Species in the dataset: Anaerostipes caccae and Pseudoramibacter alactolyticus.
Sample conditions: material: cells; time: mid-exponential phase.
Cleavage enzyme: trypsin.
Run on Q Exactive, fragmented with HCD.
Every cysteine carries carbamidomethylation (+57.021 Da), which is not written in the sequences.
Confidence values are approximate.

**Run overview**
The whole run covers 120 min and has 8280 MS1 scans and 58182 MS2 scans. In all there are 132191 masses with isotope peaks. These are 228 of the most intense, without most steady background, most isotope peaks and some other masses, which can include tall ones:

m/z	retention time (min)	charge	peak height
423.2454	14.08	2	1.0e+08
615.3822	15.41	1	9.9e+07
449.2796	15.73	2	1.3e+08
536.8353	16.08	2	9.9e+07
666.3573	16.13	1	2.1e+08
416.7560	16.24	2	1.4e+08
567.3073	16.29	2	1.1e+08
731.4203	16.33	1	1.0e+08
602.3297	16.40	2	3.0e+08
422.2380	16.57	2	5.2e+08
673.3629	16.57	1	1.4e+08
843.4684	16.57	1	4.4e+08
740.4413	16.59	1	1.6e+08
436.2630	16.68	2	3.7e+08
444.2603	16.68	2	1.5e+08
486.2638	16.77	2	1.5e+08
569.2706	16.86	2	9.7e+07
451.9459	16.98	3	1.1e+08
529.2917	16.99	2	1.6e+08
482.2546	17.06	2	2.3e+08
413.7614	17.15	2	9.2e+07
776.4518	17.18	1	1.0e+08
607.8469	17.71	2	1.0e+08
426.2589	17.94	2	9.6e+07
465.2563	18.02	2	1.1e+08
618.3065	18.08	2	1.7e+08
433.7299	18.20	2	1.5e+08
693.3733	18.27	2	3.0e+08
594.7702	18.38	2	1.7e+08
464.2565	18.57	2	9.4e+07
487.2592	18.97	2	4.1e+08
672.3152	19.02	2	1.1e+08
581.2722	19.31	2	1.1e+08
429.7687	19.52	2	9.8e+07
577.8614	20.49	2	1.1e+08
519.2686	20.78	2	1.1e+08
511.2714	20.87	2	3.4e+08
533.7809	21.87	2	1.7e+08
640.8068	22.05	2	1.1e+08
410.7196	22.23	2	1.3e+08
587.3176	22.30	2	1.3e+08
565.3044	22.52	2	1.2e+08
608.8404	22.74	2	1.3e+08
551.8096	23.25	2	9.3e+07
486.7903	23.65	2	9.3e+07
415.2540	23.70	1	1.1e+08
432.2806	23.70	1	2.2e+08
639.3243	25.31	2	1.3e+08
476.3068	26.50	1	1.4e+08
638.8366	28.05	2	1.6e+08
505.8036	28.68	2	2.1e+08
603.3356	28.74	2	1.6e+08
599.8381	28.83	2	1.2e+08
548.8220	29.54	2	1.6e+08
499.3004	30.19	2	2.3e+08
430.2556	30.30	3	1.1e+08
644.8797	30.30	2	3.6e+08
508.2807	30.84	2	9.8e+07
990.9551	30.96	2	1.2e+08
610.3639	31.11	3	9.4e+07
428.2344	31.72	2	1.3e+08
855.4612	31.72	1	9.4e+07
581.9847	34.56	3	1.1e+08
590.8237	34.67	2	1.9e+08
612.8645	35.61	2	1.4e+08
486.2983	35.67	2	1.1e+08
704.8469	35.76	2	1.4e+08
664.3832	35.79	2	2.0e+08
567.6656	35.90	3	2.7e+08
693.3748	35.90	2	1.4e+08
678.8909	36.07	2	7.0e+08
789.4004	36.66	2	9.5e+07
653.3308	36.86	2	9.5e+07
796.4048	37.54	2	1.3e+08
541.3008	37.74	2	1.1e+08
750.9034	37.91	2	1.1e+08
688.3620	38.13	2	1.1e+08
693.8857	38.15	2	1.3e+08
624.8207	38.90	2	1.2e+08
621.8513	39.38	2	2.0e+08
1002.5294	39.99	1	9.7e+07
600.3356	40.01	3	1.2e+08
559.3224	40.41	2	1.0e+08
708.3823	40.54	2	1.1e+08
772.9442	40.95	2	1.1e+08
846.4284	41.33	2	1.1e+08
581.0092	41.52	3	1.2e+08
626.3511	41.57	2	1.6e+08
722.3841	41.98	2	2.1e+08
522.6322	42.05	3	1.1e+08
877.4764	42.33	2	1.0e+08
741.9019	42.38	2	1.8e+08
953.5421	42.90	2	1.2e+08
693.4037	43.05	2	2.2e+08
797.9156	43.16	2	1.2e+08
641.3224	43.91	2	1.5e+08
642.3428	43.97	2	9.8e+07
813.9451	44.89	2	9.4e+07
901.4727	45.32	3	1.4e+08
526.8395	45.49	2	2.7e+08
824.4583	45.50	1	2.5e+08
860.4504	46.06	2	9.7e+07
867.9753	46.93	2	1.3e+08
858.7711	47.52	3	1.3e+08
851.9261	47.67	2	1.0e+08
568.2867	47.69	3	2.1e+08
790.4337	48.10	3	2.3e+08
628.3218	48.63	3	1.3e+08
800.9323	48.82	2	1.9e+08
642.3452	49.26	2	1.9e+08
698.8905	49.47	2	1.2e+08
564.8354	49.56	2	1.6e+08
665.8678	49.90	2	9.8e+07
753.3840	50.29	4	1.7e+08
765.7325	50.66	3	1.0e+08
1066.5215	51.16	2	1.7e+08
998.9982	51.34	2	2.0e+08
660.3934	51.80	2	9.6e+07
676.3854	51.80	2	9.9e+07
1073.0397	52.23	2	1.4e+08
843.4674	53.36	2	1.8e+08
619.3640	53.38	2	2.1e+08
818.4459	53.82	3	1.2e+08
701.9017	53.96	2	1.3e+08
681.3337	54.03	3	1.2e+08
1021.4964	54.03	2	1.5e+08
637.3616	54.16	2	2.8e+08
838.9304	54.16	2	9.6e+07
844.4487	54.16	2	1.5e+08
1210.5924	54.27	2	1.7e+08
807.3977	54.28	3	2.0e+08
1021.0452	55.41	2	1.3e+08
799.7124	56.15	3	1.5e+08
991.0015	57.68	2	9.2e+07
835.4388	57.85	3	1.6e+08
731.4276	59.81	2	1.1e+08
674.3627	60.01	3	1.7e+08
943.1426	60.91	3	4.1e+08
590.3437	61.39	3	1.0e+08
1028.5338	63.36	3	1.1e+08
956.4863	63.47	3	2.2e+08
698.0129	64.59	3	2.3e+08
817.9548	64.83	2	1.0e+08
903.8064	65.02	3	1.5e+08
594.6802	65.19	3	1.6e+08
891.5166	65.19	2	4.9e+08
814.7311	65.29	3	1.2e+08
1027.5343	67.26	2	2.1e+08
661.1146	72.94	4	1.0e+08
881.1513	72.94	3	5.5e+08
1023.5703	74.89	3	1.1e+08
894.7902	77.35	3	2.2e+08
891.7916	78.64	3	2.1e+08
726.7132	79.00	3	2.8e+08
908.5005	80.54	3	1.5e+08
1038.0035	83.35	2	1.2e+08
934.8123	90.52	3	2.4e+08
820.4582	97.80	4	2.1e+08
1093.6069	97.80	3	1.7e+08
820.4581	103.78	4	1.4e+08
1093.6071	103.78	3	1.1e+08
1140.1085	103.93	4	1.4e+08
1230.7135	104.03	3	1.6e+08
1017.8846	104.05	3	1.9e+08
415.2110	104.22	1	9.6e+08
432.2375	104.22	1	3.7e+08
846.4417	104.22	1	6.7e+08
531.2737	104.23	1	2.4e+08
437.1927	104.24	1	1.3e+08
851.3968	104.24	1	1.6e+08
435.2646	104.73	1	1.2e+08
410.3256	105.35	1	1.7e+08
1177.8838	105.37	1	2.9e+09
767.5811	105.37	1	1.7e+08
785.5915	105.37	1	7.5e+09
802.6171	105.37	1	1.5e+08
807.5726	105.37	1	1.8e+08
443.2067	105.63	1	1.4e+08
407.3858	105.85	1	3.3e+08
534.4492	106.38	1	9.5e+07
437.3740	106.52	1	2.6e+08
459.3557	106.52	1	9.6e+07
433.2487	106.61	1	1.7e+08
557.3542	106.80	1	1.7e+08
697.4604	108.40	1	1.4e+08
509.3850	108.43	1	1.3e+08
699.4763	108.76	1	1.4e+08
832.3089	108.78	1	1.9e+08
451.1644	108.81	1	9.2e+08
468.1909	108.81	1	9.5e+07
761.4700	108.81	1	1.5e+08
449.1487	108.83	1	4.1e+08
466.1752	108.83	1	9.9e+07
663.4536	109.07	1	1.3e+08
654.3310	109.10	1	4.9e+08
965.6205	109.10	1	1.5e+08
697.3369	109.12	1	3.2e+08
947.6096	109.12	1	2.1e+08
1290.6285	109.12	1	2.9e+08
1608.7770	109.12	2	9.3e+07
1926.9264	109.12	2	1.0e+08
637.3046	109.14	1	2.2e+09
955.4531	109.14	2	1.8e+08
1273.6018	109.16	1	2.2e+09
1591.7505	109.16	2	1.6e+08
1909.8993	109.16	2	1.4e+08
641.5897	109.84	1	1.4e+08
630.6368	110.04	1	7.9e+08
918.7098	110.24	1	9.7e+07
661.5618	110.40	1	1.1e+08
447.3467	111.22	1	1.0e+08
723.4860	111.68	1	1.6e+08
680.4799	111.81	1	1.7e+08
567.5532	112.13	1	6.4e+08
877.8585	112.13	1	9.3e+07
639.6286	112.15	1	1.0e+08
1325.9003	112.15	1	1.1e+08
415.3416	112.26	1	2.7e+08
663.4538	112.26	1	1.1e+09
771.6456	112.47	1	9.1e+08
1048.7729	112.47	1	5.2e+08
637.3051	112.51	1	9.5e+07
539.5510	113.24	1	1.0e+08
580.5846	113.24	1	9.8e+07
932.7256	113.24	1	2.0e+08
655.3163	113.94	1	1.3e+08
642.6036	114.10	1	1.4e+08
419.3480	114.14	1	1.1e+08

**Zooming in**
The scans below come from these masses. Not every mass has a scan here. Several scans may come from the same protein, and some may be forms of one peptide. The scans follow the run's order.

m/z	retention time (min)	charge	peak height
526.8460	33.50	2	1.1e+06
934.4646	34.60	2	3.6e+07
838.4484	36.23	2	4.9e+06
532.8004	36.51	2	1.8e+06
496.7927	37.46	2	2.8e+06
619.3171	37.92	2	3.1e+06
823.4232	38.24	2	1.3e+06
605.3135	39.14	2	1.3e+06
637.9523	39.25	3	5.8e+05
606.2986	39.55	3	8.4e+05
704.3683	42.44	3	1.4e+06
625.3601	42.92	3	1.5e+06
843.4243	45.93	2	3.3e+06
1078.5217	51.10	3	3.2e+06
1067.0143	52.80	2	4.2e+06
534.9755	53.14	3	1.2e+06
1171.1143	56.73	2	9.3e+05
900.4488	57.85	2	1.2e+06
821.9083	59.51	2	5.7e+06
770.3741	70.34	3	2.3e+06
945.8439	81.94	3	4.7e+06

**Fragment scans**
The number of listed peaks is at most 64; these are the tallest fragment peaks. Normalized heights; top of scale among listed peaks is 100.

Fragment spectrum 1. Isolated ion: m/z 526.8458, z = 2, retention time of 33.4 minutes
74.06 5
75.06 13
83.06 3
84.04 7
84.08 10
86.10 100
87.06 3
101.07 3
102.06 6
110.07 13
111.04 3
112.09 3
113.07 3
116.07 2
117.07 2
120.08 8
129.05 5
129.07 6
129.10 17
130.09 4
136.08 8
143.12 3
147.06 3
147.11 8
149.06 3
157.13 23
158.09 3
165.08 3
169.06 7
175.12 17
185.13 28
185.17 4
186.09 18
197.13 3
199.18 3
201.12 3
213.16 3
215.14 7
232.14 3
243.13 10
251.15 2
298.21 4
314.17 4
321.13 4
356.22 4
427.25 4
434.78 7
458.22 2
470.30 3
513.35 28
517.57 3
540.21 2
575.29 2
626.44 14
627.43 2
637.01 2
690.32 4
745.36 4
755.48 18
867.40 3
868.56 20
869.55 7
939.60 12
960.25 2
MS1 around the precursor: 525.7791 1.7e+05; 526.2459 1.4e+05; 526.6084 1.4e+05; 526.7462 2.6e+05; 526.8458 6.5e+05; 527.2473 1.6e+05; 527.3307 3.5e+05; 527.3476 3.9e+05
Sequence: IALELPLKR - 0.99
Annotation:
m/z 175.12: y1
m/z 513.35: y4
m/z 626.44: y5
m/z 755.48: y6
m/z 868.56: y7
m/z 434.78: y7++
m/z 939.60: y8
m/z 470.30: y8++
m/z 185.13: b2
m/z 298.21: b3
m/z 427.25: b4
m/z 158.09: y1-NH3
m/z 157.13: a2
m/z 215.14: int(LE-CO)
m/z 243.13: int(LE)
m/z 314.17: int(ALE)
m/z 356.22: int(LEL)
m/z 84.04: E-H2O immonium
m/z 84.08: K-NH3 immonium
m/z 86.10: L/I immonium
m/z 102.06: E immonium
m/z 112.09: R-NH3 immonium

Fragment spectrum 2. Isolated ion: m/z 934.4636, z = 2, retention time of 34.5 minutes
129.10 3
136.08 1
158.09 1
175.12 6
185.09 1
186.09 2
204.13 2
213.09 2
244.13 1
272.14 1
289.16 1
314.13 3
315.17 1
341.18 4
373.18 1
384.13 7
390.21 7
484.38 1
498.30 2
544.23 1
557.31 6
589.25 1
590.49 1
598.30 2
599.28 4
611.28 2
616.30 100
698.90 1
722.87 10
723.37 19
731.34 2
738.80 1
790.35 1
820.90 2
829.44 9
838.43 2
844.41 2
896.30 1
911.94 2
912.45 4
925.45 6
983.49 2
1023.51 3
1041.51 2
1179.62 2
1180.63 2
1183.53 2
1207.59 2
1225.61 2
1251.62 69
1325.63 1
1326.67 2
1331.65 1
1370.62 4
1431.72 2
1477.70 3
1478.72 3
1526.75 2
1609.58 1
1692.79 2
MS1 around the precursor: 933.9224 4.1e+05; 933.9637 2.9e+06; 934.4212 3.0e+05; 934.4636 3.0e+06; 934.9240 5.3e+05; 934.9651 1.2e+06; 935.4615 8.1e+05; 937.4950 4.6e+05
Sequence: no reliable match

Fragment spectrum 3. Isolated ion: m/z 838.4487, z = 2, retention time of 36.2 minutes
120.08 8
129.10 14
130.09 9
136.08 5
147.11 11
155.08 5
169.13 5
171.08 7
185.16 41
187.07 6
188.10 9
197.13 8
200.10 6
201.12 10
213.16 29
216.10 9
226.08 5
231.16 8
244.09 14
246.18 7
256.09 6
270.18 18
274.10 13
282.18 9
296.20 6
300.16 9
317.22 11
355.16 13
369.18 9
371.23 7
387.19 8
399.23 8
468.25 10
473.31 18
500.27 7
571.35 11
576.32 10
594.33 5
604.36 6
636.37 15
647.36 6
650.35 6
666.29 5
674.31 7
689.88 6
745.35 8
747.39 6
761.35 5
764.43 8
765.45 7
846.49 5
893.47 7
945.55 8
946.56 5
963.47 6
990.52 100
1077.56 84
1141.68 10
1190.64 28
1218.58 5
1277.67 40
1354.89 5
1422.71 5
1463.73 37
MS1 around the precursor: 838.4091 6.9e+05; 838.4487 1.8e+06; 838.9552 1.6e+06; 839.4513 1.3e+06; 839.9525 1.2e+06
Sequence: VLGESLSPEQYGVAVK - 0.99
Annotation:
m/z 147.11: y1
m/z 246.18: y2
m/z 317.22: y3
m/z 473.31: y5
m/z 636.37: y6
m/z 764.43: y7
m/z 893.47: y8
m/z 990.52: y9
m/z 1077.56: y10
m/z 1190.64: y11
m/z 1277.67: y12
m/z 1463.73: y14
m/z 213.16: b2
m/z 270.18: b3
m/z 399.23: b4
m/z 129.10: y1-H2O
m/z 130.09: y1-NH3
m/z 747.39: y7-NH3
m/z 468.25: b5-H2O
m/z 185.16: a2
m/z 371.23: a4
m/z 187.07: int(GE)
m/z 201.12: int(SL)
m/z 256.09: int(GES-H2O)
m/z 274.10: int(GES)
m/z 300.16: int(LGE)
m/z 355.16: int(PEQ)
m/z 387.19: int(LGES)
m/z 136.08: Y immonium

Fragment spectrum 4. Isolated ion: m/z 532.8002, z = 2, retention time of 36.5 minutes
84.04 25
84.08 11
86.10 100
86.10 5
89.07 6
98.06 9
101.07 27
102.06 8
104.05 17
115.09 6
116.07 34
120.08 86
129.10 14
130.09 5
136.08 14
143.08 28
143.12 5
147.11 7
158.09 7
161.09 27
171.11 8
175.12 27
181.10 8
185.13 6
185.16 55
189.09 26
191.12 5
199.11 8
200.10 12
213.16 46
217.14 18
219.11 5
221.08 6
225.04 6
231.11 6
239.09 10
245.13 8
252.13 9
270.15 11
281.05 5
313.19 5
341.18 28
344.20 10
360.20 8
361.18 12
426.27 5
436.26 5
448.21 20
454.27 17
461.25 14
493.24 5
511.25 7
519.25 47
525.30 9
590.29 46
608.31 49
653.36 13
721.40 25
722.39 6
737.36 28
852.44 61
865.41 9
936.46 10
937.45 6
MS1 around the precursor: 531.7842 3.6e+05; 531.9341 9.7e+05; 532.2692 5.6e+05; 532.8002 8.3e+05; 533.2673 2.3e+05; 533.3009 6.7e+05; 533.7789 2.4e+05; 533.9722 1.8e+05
Sequence: LVMLFTGQR - 0.99
Annotation:
m/z 175.12: y1
m/z 360.20: y3
m/z 461.25: y4
m/z 608.31: y5
m/z 721.40: y6
m/z 852.44: y7
m/z 213.16: b2
m/z 344.20: b3
m/z 158.09: y1-NH3
m/z 185.16: a2
m/z 217.14: int(ML-CO)
m/z 231.11: int(VM)
m/z 245.13: int(ML)
m/z 84.04: Q-NH3 immonium
m/z 86.10: L/I immonium
m/z 101.07: Q immonium
m/z 104.05: M immonium
m/z 120.08: F immonium

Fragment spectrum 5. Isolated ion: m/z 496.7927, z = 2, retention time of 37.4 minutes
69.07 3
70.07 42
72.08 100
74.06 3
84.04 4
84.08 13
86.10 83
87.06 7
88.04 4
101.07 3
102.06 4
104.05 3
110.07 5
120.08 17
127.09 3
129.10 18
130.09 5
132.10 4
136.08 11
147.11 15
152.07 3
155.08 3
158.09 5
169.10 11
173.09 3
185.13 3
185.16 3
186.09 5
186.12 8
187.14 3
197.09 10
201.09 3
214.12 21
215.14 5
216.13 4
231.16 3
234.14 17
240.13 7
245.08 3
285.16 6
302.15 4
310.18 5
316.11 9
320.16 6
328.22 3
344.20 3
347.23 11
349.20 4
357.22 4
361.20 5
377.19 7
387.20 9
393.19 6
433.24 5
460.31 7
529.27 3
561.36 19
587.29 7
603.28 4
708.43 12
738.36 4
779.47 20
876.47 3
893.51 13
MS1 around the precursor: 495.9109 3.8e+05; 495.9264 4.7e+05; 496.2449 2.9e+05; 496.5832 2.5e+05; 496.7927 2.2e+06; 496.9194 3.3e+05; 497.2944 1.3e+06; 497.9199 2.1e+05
Sequence: VNAFTLLSK - 0.99
Annotation:
m/z 147.11: y1
m/z 234.14: y2
m/z 347.23: y3
m/z 460.31: y4
m/z 561.36: y5
m/z 708.43: y6
m/z 779.47: y7
m/z 893.51: y8
m/z 214.12: b2
m/z 285.16: b3
m/z 129.10: y1-H2O
m/z 130.09: y1-NH3
m/z 216.13: y2-H2O
m/z 876.47: y8-NH3
m/z 197.09: b2-NH3
m/z 186.12: a2
m/z 158.09: int(NA-CO)
m/z 186.09: int(NA)
m/z 187.14: int(TL-CO)
m/z 215.14: int(TL)
m/z 302.15: int(AFT-H2O)
m/z 320.16: int(AFT)
m/z 328.22: int(TLL)
m/z 433.24: int(AFTL)
m/z 72.08: V immonium
m/z 74.06: T immonium
m/z 84.08: K-NH3 immonium
m/z 86.10: L/I immonium
m/z 87.06: N immonium
m/z 120.08: F immonium

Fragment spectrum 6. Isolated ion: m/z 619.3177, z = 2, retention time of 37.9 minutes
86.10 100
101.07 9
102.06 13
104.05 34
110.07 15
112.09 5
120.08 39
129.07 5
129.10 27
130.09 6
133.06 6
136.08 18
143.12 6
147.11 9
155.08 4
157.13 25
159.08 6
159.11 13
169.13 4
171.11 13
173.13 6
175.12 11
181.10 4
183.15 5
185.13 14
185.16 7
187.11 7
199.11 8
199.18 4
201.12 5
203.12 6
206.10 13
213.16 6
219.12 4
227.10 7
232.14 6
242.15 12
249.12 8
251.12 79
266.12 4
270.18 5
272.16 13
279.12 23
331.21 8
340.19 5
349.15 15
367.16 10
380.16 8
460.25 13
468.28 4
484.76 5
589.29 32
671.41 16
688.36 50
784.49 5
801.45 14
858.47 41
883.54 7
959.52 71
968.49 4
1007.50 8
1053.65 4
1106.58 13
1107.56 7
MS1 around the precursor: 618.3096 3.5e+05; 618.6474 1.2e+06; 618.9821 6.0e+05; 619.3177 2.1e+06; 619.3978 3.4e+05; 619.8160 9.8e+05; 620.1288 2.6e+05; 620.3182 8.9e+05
Sequence: MFTGLVEEVGR - 0.99
Annotation:
m/z 175.12: y1
m/z 232.14: y2
m/z 331.21: y3
m/z 460.25: y4
m/z 589.29: y5
m/z 688.36: y6
m/z 801.45: y7
m/z 858.47: y8
m/z 959.52: y9
m/z 1106.58: y10
m/z 279.12: b2
m/z 380.16: b3
m/z 251.12: a2
m/z 143.12: int(GL-CO)
m/z 159.08: int(TG)
m/z 171.11: int(GL)
m/z 185.16: int(LV-CO)
m/z 213.16: int(LV)
m/z 249.12: int(FT)
m/z 270.18: int(GLV)
m/z 272.16: int(TGL)
m/z 86.10: L/I immonium
m/z 102.06: E immonium
m/z 104.05: M immonium
m/z 112.09: R-NH3 immonium
m/z 120.08: F immonium

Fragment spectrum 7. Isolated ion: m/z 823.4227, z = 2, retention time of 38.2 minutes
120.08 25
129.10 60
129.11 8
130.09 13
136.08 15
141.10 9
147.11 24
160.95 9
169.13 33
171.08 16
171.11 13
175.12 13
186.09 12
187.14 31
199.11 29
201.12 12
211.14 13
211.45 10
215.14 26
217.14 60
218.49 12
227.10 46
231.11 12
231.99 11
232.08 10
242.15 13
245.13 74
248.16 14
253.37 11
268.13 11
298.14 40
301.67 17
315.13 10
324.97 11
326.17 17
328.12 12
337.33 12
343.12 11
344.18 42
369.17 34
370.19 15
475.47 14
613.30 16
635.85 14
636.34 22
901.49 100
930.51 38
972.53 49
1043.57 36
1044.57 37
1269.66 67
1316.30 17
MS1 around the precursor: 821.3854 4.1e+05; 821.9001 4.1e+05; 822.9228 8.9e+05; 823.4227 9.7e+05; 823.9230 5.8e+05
Sequence: LMMPEAAPEVQSITK picked at isotope +1 - 0.99
Annotation:
m/z 147.11: y1
m/z 248.16: y2
m/z 901.49: y8
m/z 972.53: y9
m/z 1043.57: y10
m/z 1269.66: y12
m/z 245.13: b2
m/z 129.10: y1-H2O
m/z 130.09: y1-NH3
m/z 217.14: a2
m/z 298.14: int(PEA)
m/z 326.17: int(PEV)
m/z 369.17: int(PEAA)
m/z 1044.57: y10 13C

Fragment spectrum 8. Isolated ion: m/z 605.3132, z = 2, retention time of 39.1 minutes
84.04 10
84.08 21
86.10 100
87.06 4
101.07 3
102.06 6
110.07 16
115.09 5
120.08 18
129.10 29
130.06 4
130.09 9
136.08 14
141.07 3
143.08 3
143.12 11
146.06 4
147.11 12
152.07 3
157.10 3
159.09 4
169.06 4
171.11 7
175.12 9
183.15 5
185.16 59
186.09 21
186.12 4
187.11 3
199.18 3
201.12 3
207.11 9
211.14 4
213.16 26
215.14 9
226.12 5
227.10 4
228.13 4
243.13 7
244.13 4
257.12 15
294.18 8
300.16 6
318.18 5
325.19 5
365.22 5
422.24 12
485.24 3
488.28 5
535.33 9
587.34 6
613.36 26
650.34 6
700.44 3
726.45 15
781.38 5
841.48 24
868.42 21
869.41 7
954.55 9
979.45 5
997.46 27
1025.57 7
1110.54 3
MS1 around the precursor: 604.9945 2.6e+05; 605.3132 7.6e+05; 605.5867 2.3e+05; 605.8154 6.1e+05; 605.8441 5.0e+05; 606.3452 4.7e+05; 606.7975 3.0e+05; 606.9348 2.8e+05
Sequence: VLESMDLGAFK - 0.99
Annotation:
m/z 147.11: y1
m/z 294.18: y2
m/z 365.22: y3
m/z 422.24: y4
m/z 535.33: y5
m/z 650.34: y6
m/z 781.38: y7
m/z 868.42: y8
m/z 997.46: y9
m/z 1110.54: y10
m/z 213.16: b2
m/z 129.10: y1-H2O
m/z 130.09: y1-NH3
m/z 979.45: y9-H2O
m/z 185.16: a2
m/z 143.12: int(LG-CO)
m/z 171.11: int(LG)
m/z 215.14: int(LE-CO)
m/z 243.13: int(LE)
m/z 84.04: E-H2O immonium
m/z 84.08: K-NH3 immonium
m/z 86.10: L/I immonium
m/z 102.06: E immonium
m/z 120.08: F immonium
Probably co-isolated: ANALDIPLVER, charge 2, m/z 605.84; its peaks: y1 175.12, b2 186.09, b3 257.12, y5 613.36, y6 726.45, y7 841.48

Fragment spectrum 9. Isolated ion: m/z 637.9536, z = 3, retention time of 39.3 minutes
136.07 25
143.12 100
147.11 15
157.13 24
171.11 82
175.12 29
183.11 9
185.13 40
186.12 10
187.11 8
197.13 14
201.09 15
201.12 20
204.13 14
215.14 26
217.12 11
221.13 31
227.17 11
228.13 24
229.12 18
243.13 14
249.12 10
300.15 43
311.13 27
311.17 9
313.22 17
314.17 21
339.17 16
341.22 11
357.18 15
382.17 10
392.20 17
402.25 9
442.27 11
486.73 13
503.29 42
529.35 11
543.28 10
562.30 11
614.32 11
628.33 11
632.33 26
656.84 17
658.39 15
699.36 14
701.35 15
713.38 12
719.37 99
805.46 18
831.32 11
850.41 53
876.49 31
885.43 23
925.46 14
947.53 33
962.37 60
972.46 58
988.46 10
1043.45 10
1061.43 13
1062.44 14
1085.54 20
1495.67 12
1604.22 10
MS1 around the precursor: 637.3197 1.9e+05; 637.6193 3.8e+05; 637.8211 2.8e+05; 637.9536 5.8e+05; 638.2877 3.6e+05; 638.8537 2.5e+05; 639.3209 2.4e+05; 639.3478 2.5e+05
Sequence: MDGHSFTADVMSETLNR picked at isotope +1 - 0.90
Annotation:
m/z 175.12: y1
m/z 402.25: y3
m/z 503.29: y4
m/z 632.33: y5
m/z 719.37: y6
m/z 850.41: y7
m/z 962.37: b9
m/z 1061.43: b10
m/z 614.32: y5-H2O
m/z 701.35: y6-H2O

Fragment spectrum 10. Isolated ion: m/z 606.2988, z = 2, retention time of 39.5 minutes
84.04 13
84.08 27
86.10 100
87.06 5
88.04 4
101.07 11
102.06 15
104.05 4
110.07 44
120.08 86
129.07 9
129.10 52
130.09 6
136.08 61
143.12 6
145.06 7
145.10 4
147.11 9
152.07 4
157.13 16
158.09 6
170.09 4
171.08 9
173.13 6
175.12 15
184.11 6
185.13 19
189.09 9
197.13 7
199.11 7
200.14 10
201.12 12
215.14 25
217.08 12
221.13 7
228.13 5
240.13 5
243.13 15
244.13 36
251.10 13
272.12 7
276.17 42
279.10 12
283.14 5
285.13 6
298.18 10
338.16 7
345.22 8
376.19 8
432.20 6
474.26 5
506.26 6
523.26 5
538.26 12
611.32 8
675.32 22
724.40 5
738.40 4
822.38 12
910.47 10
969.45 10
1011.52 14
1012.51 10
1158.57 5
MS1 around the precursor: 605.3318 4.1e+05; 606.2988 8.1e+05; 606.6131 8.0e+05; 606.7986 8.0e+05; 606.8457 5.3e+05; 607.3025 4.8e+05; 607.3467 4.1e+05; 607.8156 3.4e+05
Sequence: ELFFHFDTR - 0.80 / something unlisted - 0.20
Annotation:
m/z 175.12: y1
m/z 276.17: y2
m/z 538.26: y4
m/z 675.32: y5
m/z 338.16: y5++
m/z 822.38: y6
m/z 969.45: y7
m/z 243.13: b2
m/z 158.09: y1-NH3
m/z 102.06: a1
m/z 215.14: a2
m/z 189.09: int(DT-CO)
m/z 217.08: int(DT)
m/z 285.13: int(FH)
m/z 432.20: int(FFH)
m/z 84.04: E-H2O immonium
m/z 86.10: L/I immonium
m/z 88.04: D immonium
m/z 110.07: H immonium
m/z 120.08: F immonium

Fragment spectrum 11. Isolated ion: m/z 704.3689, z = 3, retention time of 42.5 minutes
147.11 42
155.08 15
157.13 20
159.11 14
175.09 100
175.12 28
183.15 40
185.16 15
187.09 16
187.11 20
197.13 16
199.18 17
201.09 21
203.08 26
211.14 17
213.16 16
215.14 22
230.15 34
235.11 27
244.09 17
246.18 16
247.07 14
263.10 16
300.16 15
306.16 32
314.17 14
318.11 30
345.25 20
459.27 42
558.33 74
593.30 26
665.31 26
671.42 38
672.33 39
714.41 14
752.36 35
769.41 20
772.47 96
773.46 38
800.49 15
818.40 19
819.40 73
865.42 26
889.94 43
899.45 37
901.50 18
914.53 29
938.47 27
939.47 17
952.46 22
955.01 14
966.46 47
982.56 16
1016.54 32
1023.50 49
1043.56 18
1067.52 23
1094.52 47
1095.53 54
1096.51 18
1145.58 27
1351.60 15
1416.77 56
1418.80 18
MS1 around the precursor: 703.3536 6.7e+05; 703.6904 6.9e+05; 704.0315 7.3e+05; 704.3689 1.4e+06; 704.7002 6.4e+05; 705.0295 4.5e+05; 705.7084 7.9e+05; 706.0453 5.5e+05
Sequence: AMDFTKPYLENDQVIVVK picked at isotope +1 - 0.99
Annotation:
m/z 147.11: y1
m/z 246.18: y2
m/z 345.25: y3
m/z 800.49: y7
m/z 914.53: y8
m/z 1043.56: y9
m/z 1416.77: y12
m/z 203.08: b2
m/z 318.11: b3
m/z 1067.52: b9
m/z 175.09: a2

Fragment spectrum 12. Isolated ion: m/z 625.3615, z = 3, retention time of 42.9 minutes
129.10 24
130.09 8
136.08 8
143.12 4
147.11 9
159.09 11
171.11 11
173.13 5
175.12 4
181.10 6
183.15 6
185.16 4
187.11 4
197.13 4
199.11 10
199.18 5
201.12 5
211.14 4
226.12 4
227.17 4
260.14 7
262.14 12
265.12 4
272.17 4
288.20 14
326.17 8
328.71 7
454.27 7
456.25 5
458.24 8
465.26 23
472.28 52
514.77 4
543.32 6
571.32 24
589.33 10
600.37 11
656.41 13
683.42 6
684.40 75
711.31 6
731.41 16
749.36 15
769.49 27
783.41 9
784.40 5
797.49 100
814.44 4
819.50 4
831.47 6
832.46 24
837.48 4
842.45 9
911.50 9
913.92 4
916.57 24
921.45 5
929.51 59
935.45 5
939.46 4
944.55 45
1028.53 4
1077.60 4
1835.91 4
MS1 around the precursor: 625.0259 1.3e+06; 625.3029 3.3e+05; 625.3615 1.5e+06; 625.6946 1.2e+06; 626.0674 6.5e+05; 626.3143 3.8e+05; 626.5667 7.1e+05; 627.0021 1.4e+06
Sequence: SIRDVILFPTMKPIDK picked at isotope +1 - 0.99
Annotation:
m/z 147.11: y1
m/z 262.14: y2
m/z 472.28: y4
m/z 600.37: y5
m/z 731.41: y6
m/z 832.46: y7
m/z 929.51: y8
m/z 465.26: y8++
m/z 201.12: b2
m/z 571.32: b5
m/z 684.40: b6
m/z 797.49: b7
m/z 944.55: b8
m/z 129.10: y1-H2O
m/z 130.09: y1-NH3
m/z 454.27: y4-H2O
m/z 814.44: y7-H2O
m/z 911.50: y8-H2O
m/z 456.25: y8-H2O++
m/z 173.13: a2
m/z 543.32: a5
m/z 656.41: a6
m/z 769.49: a7
m/z 916.57: a8
m/z 171.11: int(PT-CO)
m/z 181.10: int(PT-H2O)
m/z 183.15: int(PI-CO)
m/z 199.11: int(PT)
m/z 199.18: int(IL-CO)
m/z 211.14: int(PI)
m/z 227.17: int(IL)
m/z 260.14: int(MK)
m/z 326.17: int(PID)
m/z 458.24: int(PTMK)

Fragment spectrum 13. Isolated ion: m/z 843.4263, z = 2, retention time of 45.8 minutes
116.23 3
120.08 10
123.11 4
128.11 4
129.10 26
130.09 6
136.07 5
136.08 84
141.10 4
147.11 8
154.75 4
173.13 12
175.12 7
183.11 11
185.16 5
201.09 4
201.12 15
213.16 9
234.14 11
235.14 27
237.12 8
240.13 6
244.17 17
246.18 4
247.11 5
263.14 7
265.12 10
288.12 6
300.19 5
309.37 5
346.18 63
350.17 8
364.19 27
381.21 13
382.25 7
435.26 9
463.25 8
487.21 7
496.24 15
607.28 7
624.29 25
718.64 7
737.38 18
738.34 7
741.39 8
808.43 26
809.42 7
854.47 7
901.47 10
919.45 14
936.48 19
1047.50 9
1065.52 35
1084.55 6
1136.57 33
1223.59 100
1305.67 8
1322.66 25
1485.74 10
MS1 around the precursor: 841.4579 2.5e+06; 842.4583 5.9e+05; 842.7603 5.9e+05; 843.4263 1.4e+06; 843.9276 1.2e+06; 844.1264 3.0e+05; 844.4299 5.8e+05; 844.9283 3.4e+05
Sequence: VTYVSAEQALQDFSK - 0.99
Annotation:
m/z 147.11: y1
m/z 234.14: y2
m/z 381.21: y3
m/z 496.24: y4
m/z 624.29: y5
m/z 737.38: y6
m/z 808.43: y7
m/z 936.48: y8
m/z 1065.52: y9
m/z 1136.57: y10
m/z 1223.59: y11
m/z 1322.66: y12
m/z 1485.74: y13
m/z 201.12: b2
m/z 364.19: b3
m/z 463.25: b4
m/z 129.10: y1-H2O
m/z 130.09: y1-NH3
m/z 607.28: y5-NH3
m/z 919.45: y8-NH3
m/z 1047.50: y9-H2O
m/z 183.11: b2-H2O
m/z 346.18: b3-H2O
m/z 173.13: a2
m/z 435.26: a4
m/z 201.09: int(AE)
m/z 235.14: int(YV-CO)
m/z 237.12: int(TY-CO)
m/z 247.11: int(TY-H2O)
m/z 263.14: int(YV)
m/z 265.12: int(TY)
m/z 288.12: int(SAE)
m/z 350.17: int(YVS)
m/z 120.08: F immonium
m/z 136.08: Y immonium

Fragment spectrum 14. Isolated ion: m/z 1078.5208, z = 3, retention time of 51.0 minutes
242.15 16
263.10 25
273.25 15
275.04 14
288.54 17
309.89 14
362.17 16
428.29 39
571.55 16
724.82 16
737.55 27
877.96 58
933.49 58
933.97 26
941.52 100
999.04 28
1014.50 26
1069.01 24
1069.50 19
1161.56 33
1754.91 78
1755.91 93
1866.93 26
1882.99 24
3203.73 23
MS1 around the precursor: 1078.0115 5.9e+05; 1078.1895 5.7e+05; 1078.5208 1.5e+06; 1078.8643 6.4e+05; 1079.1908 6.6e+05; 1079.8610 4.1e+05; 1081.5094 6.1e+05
Sequence: VFDETCEDQLIQPTFVTMHPVETSPLAK picked at isotope +1 - 0.40 / VFDETCEDQ[+0.9840]LIQPTFVTMHPVETSPLAK - 0.10 / VFDETCEDQLIQ[+0.9840]PTFVTMHPVETSPLAK - 0.05 / something unlisted - 0.45
Annotation (top candidate):
m/z 428.29: y4
m/z 941.52: y9
m/z 1754.91: y16
m/z 877.96: y16++
m/z 1882.99: y17
m/z 362.17: b3
m/z 933.49: y17-NH3++
m/z 242.15: int(QL)
m/z 263.10: int(FD)
m/z 1755.91: y16 13C

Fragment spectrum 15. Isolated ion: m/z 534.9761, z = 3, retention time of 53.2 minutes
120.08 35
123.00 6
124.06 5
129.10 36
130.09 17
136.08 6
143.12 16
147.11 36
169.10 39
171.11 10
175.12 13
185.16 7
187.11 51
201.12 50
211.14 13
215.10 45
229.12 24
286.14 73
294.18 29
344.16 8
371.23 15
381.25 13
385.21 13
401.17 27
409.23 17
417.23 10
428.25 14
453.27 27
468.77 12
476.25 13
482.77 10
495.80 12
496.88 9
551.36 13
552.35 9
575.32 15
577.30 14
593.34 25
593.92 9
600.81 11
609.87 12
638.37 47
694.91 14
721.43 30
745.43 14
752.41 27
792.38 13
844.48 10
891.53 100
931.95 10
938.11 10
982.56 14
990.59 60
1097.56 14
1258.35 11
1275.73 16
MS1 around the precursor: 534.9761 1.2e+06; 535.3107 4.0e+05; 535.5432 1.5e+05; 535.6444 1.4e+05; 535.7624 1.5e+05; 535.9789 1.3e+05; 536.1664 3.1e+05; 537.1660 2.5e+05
Sequence: VDIGDIVGIKGELFK - 0.99
Annotation:
m/z 147.11: y1
m/z 294.18: y2
m/z 593.34: y5
m/z 721.43: y6
m/z 891.53: y8
m/z 990.59: y9
m/z 495.80: y9++
m/z 552.35: y10++
m/z 609.87: y11++
m/z 1275.73: y12
m/z 638.37: y12++
m/z 694.91: y13++
m/z 752.41: y14++
m/z 215.10: b2
m/z 385.21: b4
m/z 129.10: y1-H2O
m/z 130.09: y1-NH3
m/z 575.32: y5-H2O
m/z 187.11: a2
m/z 143.12: int(IG-CO)
m/z 171.11: int(IG)
m/z 201.12: int(DI-CO)
m/z 229.12: int(DI)
m/z 286.14: int(DIG)
m/z 401.17: int(DIGD)
m/z 428.25: int(IKGE)
m/z 120.08: F immonium

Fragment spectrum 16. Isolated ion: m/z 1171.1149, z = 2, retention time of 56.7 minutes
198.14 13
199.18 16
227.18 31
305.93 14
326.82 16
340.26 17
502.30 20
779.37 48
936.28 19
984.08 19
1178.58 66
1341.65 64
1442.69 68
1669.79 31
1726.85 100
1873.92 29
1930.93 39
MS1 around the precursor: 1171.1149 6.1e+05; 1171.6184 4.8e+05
Sequence: LLLAGFGGGLTYGGTAITYRGPEG - 0.90
Annotation:
m/z 779.37: y7
m/z 1178.58: y12
m/z 1341.65: y13
m/z 1442.69: y14
m/z 1669.79: y17
m/z 1726.85: y18
m/z 1873.92: y19
m/z 1930.93: y20
m/z 227.18: b2
m/z 340.26: b3
m/z 199.18: a2

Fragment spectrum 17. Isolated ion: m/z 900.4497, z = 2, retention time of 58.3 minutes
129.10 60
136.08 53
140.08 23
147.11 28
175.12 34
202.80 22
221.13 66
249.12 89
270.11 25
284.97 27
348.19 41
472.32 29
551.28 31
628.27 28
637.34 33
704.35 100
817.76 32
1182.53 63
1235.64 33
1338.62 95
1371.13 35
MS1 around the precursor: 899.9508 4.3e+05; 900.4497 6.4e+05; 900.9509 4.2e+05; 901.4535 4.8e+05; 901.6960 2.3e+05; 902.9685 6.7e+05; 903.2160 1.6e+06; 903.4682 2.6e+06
Sequence: TFVIGVDDTFPPMGFR picked at isotope +1 - 0.90
Annotation:
m/z 175.12: y1
m/z 704.35: y6
m/z 1182.53: y10
m/z 1338.62: y12
m/z 249.12: b2
m/z 348.19: b3
m/z 221.13: a2

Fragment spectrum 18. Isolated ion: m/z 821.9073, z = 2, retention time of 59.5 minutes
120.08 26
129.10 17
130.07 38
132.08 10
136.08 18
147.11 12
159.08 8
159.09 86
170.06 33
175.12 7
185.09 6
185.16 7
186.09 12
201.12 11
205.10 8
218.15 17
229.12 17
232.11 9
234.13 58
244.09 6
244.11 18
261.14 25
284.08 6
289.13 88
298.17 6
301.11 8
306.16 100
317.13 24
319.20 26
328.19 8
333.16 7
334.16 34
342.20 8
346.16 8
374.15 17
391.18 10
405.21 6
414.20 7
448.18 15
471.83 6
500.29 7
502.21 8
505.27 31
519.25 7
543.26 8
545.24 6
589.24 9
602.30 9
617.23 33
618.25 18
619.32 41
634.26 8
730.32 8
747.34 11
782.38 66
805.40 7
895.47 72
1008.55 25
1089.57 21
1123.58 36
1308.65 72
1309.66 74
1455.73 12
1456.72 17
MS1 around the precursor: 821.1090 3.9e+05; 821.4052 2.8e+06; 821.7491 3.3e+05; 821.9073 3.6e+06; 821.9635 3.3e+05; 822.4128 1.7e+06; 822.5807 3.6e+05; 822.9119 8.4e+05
Sequence: WFGQDIIYNWTAK picked at isotope +1 - 0.99
Annotation:
m/z 147.11: y1
m/z 218.15: y2
m/z 319.20: y3
m/z 505.27: y4
m/z 619.32: y5
m/z 782.38: y6
m/z 895.47: y7
m/z 1008.55: y8
m/z 1123.58: y9
m/z 1308.65: y11
m/z 1455.73: y12
m/z 334.16: b2
m/z 391.18: b3
m/z 634.26: b5
m/z 747.34: b6
m/z 129.10: y1-H2O
m/z 201.12: y2-NH3
m/z 602.30: y5-NH3
m/z 502.21: b4-NH3
m/z 617.23: b5-NH3
m/z 730.32: b6-NH3
m/z 306.16: a2
m/z 186.09: int(GQ)
m/z 205.10: int(FG)
m/z 229.12: int(DI)
m/z 244.09: int(QD)
m/z 301.11: int(GQD)
m/z 333.16: int(FGQ)
m/z 342.20: int(DII)
m/z 414.20: int(GQDI)
m/z 448.18: int(FGQD)
m/z 120.08: F immonium
m/z 136.08: Y immonium
m/z 159.09: W immonium
m/z 1309.66: y11 13C
m/z 1456.72: y12 13C

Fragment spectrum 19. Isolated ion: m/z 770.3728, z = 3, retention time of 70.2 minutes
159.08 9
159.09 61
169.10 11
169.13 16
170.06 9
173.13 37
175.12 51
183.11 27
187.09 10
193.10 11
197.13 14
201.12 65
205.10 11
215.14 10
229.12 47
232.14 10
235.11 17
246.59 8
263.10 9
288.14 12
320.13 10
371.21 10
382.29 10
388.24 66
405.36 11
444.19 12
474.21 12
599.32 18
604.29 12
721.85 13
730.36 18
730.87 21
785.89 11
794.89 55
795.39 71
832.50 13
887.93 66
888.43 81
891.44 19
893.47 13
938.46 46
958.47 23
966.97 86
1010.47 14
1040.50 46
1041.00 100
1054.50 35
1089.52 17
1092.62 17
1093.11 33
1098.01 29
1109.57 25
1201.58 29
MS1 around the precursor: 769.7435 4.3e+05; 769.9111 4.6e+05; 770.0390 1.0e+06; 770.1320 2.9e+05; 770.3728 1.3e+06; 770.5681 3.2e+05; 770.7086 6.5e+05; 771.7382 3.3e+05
Sequence: LDFGTWEQIFYYELDGRR picked at isotope +1 - 0.99
Annotation:
m/z 175.12: y1
m/z 388.24: y3
m/z 730.36: y11++
m/z 794.89: y12++
m/z 887.93: y13++
m/z 938.46: y14++
m/z 966.97: y15++
m/z 1040.50: y16++
m/z 1098.01: y17++
m/z 229.12: b2
m/z 371.21: y3-NH3
m/z 599.32: y5-NH3
m/z 891.44: y7-NH3
m/z 1054.50: y8-NH3
m/z 1201.58: y9-NH3
m/z 721.85: y11-NH3++
m/z 785.89: y12-H2O++
m/z 958.47: y15-NH3++
m/z 201.12: a2
m/z 205.10: int(FG)
m/z 288.14: int(TW)
m/z 320.13: int(DFG)
m/z 444.19: int(WEQ)
m/z 159.09: W immonium
m/z 730.87: y11++ 13C
m/z 888.43: y13++ 13C
m/z 1041.00: y16++ 13C

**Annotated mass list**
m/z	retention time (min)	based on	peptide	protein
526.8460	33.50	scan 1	IALELPLKR	lysS
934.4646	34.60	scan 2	unlabelled	-
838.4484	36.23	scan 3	VLGESLSPEQYGVAVK	ABC transporter, substrate-binding protein, family 3 (E6MIF4)
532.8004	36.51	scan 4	LVMLFTGQR	lysS
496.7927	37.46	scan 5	VNAFTLLSK	lysS
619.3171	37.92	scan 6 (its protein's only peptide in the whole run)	MFTGLVEEVGR	ribE (rests on one peptide)
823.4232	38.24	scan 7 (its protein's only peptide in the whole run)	LMMPEAAPEVQSITK picked at isotope +1	ribE (rests on one peptide)
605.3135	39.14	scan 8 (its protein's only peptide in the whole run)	VLESMDLGAFK	peptidylprolyl isomerase (E6MGM5) (rests on one peptide)
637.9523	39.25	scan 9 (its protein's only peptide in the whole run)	MDGHSFTADVMSETLNR picked at isotope +1	ribE (rests on one peptide)
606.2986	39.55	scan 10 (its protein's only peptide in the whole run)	ELFFHFDTR (uncertain)	Secondary thiamine-phosphate synthase enzyme (E6MG62), if the peptide is right (rests on one peptide)
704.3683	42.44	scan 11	AMDFTKPYLENDQVIVVK picked at isotope +1	ABC transporter, substrate-binding protein, family 3 (E6MIF4)
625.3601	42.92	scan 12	SIRDVILFPTMKPIDK picked at isotope +1	lysS
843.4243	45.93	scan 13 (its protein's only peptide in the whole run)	VTYVSAEQALQDFSK	Cell division protein FtsX (E6MJV8) (rests on one peptide)
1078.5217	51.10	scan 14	VFDETCEDQLIQPTFVTMHPVETSPLAK picked at isotope +1 (only a guess)	lysS, if the peptide is right
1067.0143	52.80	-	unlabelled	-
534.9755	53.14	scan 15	VDIGDIVGIKGELFK	lysS
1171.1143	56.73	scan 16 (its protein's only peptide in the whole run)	LLLAGFGGGLTYGGTAITYRGPEG	fabH (rests on one peptide)
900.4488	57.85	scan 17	TFVIGVDDTFPPMGFR picked at isotope +1	ABC transporter, substrate-binding protein, family 3 (E6MIF4)
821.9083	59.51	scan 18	WFGQDIIYNWTAK picked at isotope +1	ABC transporter, substrate-binding protein, family 3 (E6MIF4)
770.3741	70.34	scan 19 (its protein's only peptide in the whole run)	LDFGTWEQIFYYELDGRR picked at isotope +1	Secondary thiamine-phosphate synthase enzyme (E6MG62) (rests on one peptide)
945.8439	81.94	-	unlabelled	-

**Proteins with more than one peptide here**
- Scans 1, 4, 5, 12 and 15: 5 peptides of Lysine--tRNA ligase (lysS, E6MJB6). These scans cover residues 102-116, 126-134, 224-232 and 467-491 of its 491 residues. Scan 14 may belong here too.
- Scans 3, 11, 17 and 18: 4 peptides of ABC transporter, substrate-binding protein, family 3 (HMP0721_1789, E6MIF4). These scans cover residues 40-55, 115-132, 215-230 and 260-272 of its 272 residues.
- Scans 6, 7 and 9: 3 peptides of Riboflavin synthase (ribE, E6MEE3). These scans cover residues 1-11, 53-69 and 192-206 of its 214 residues.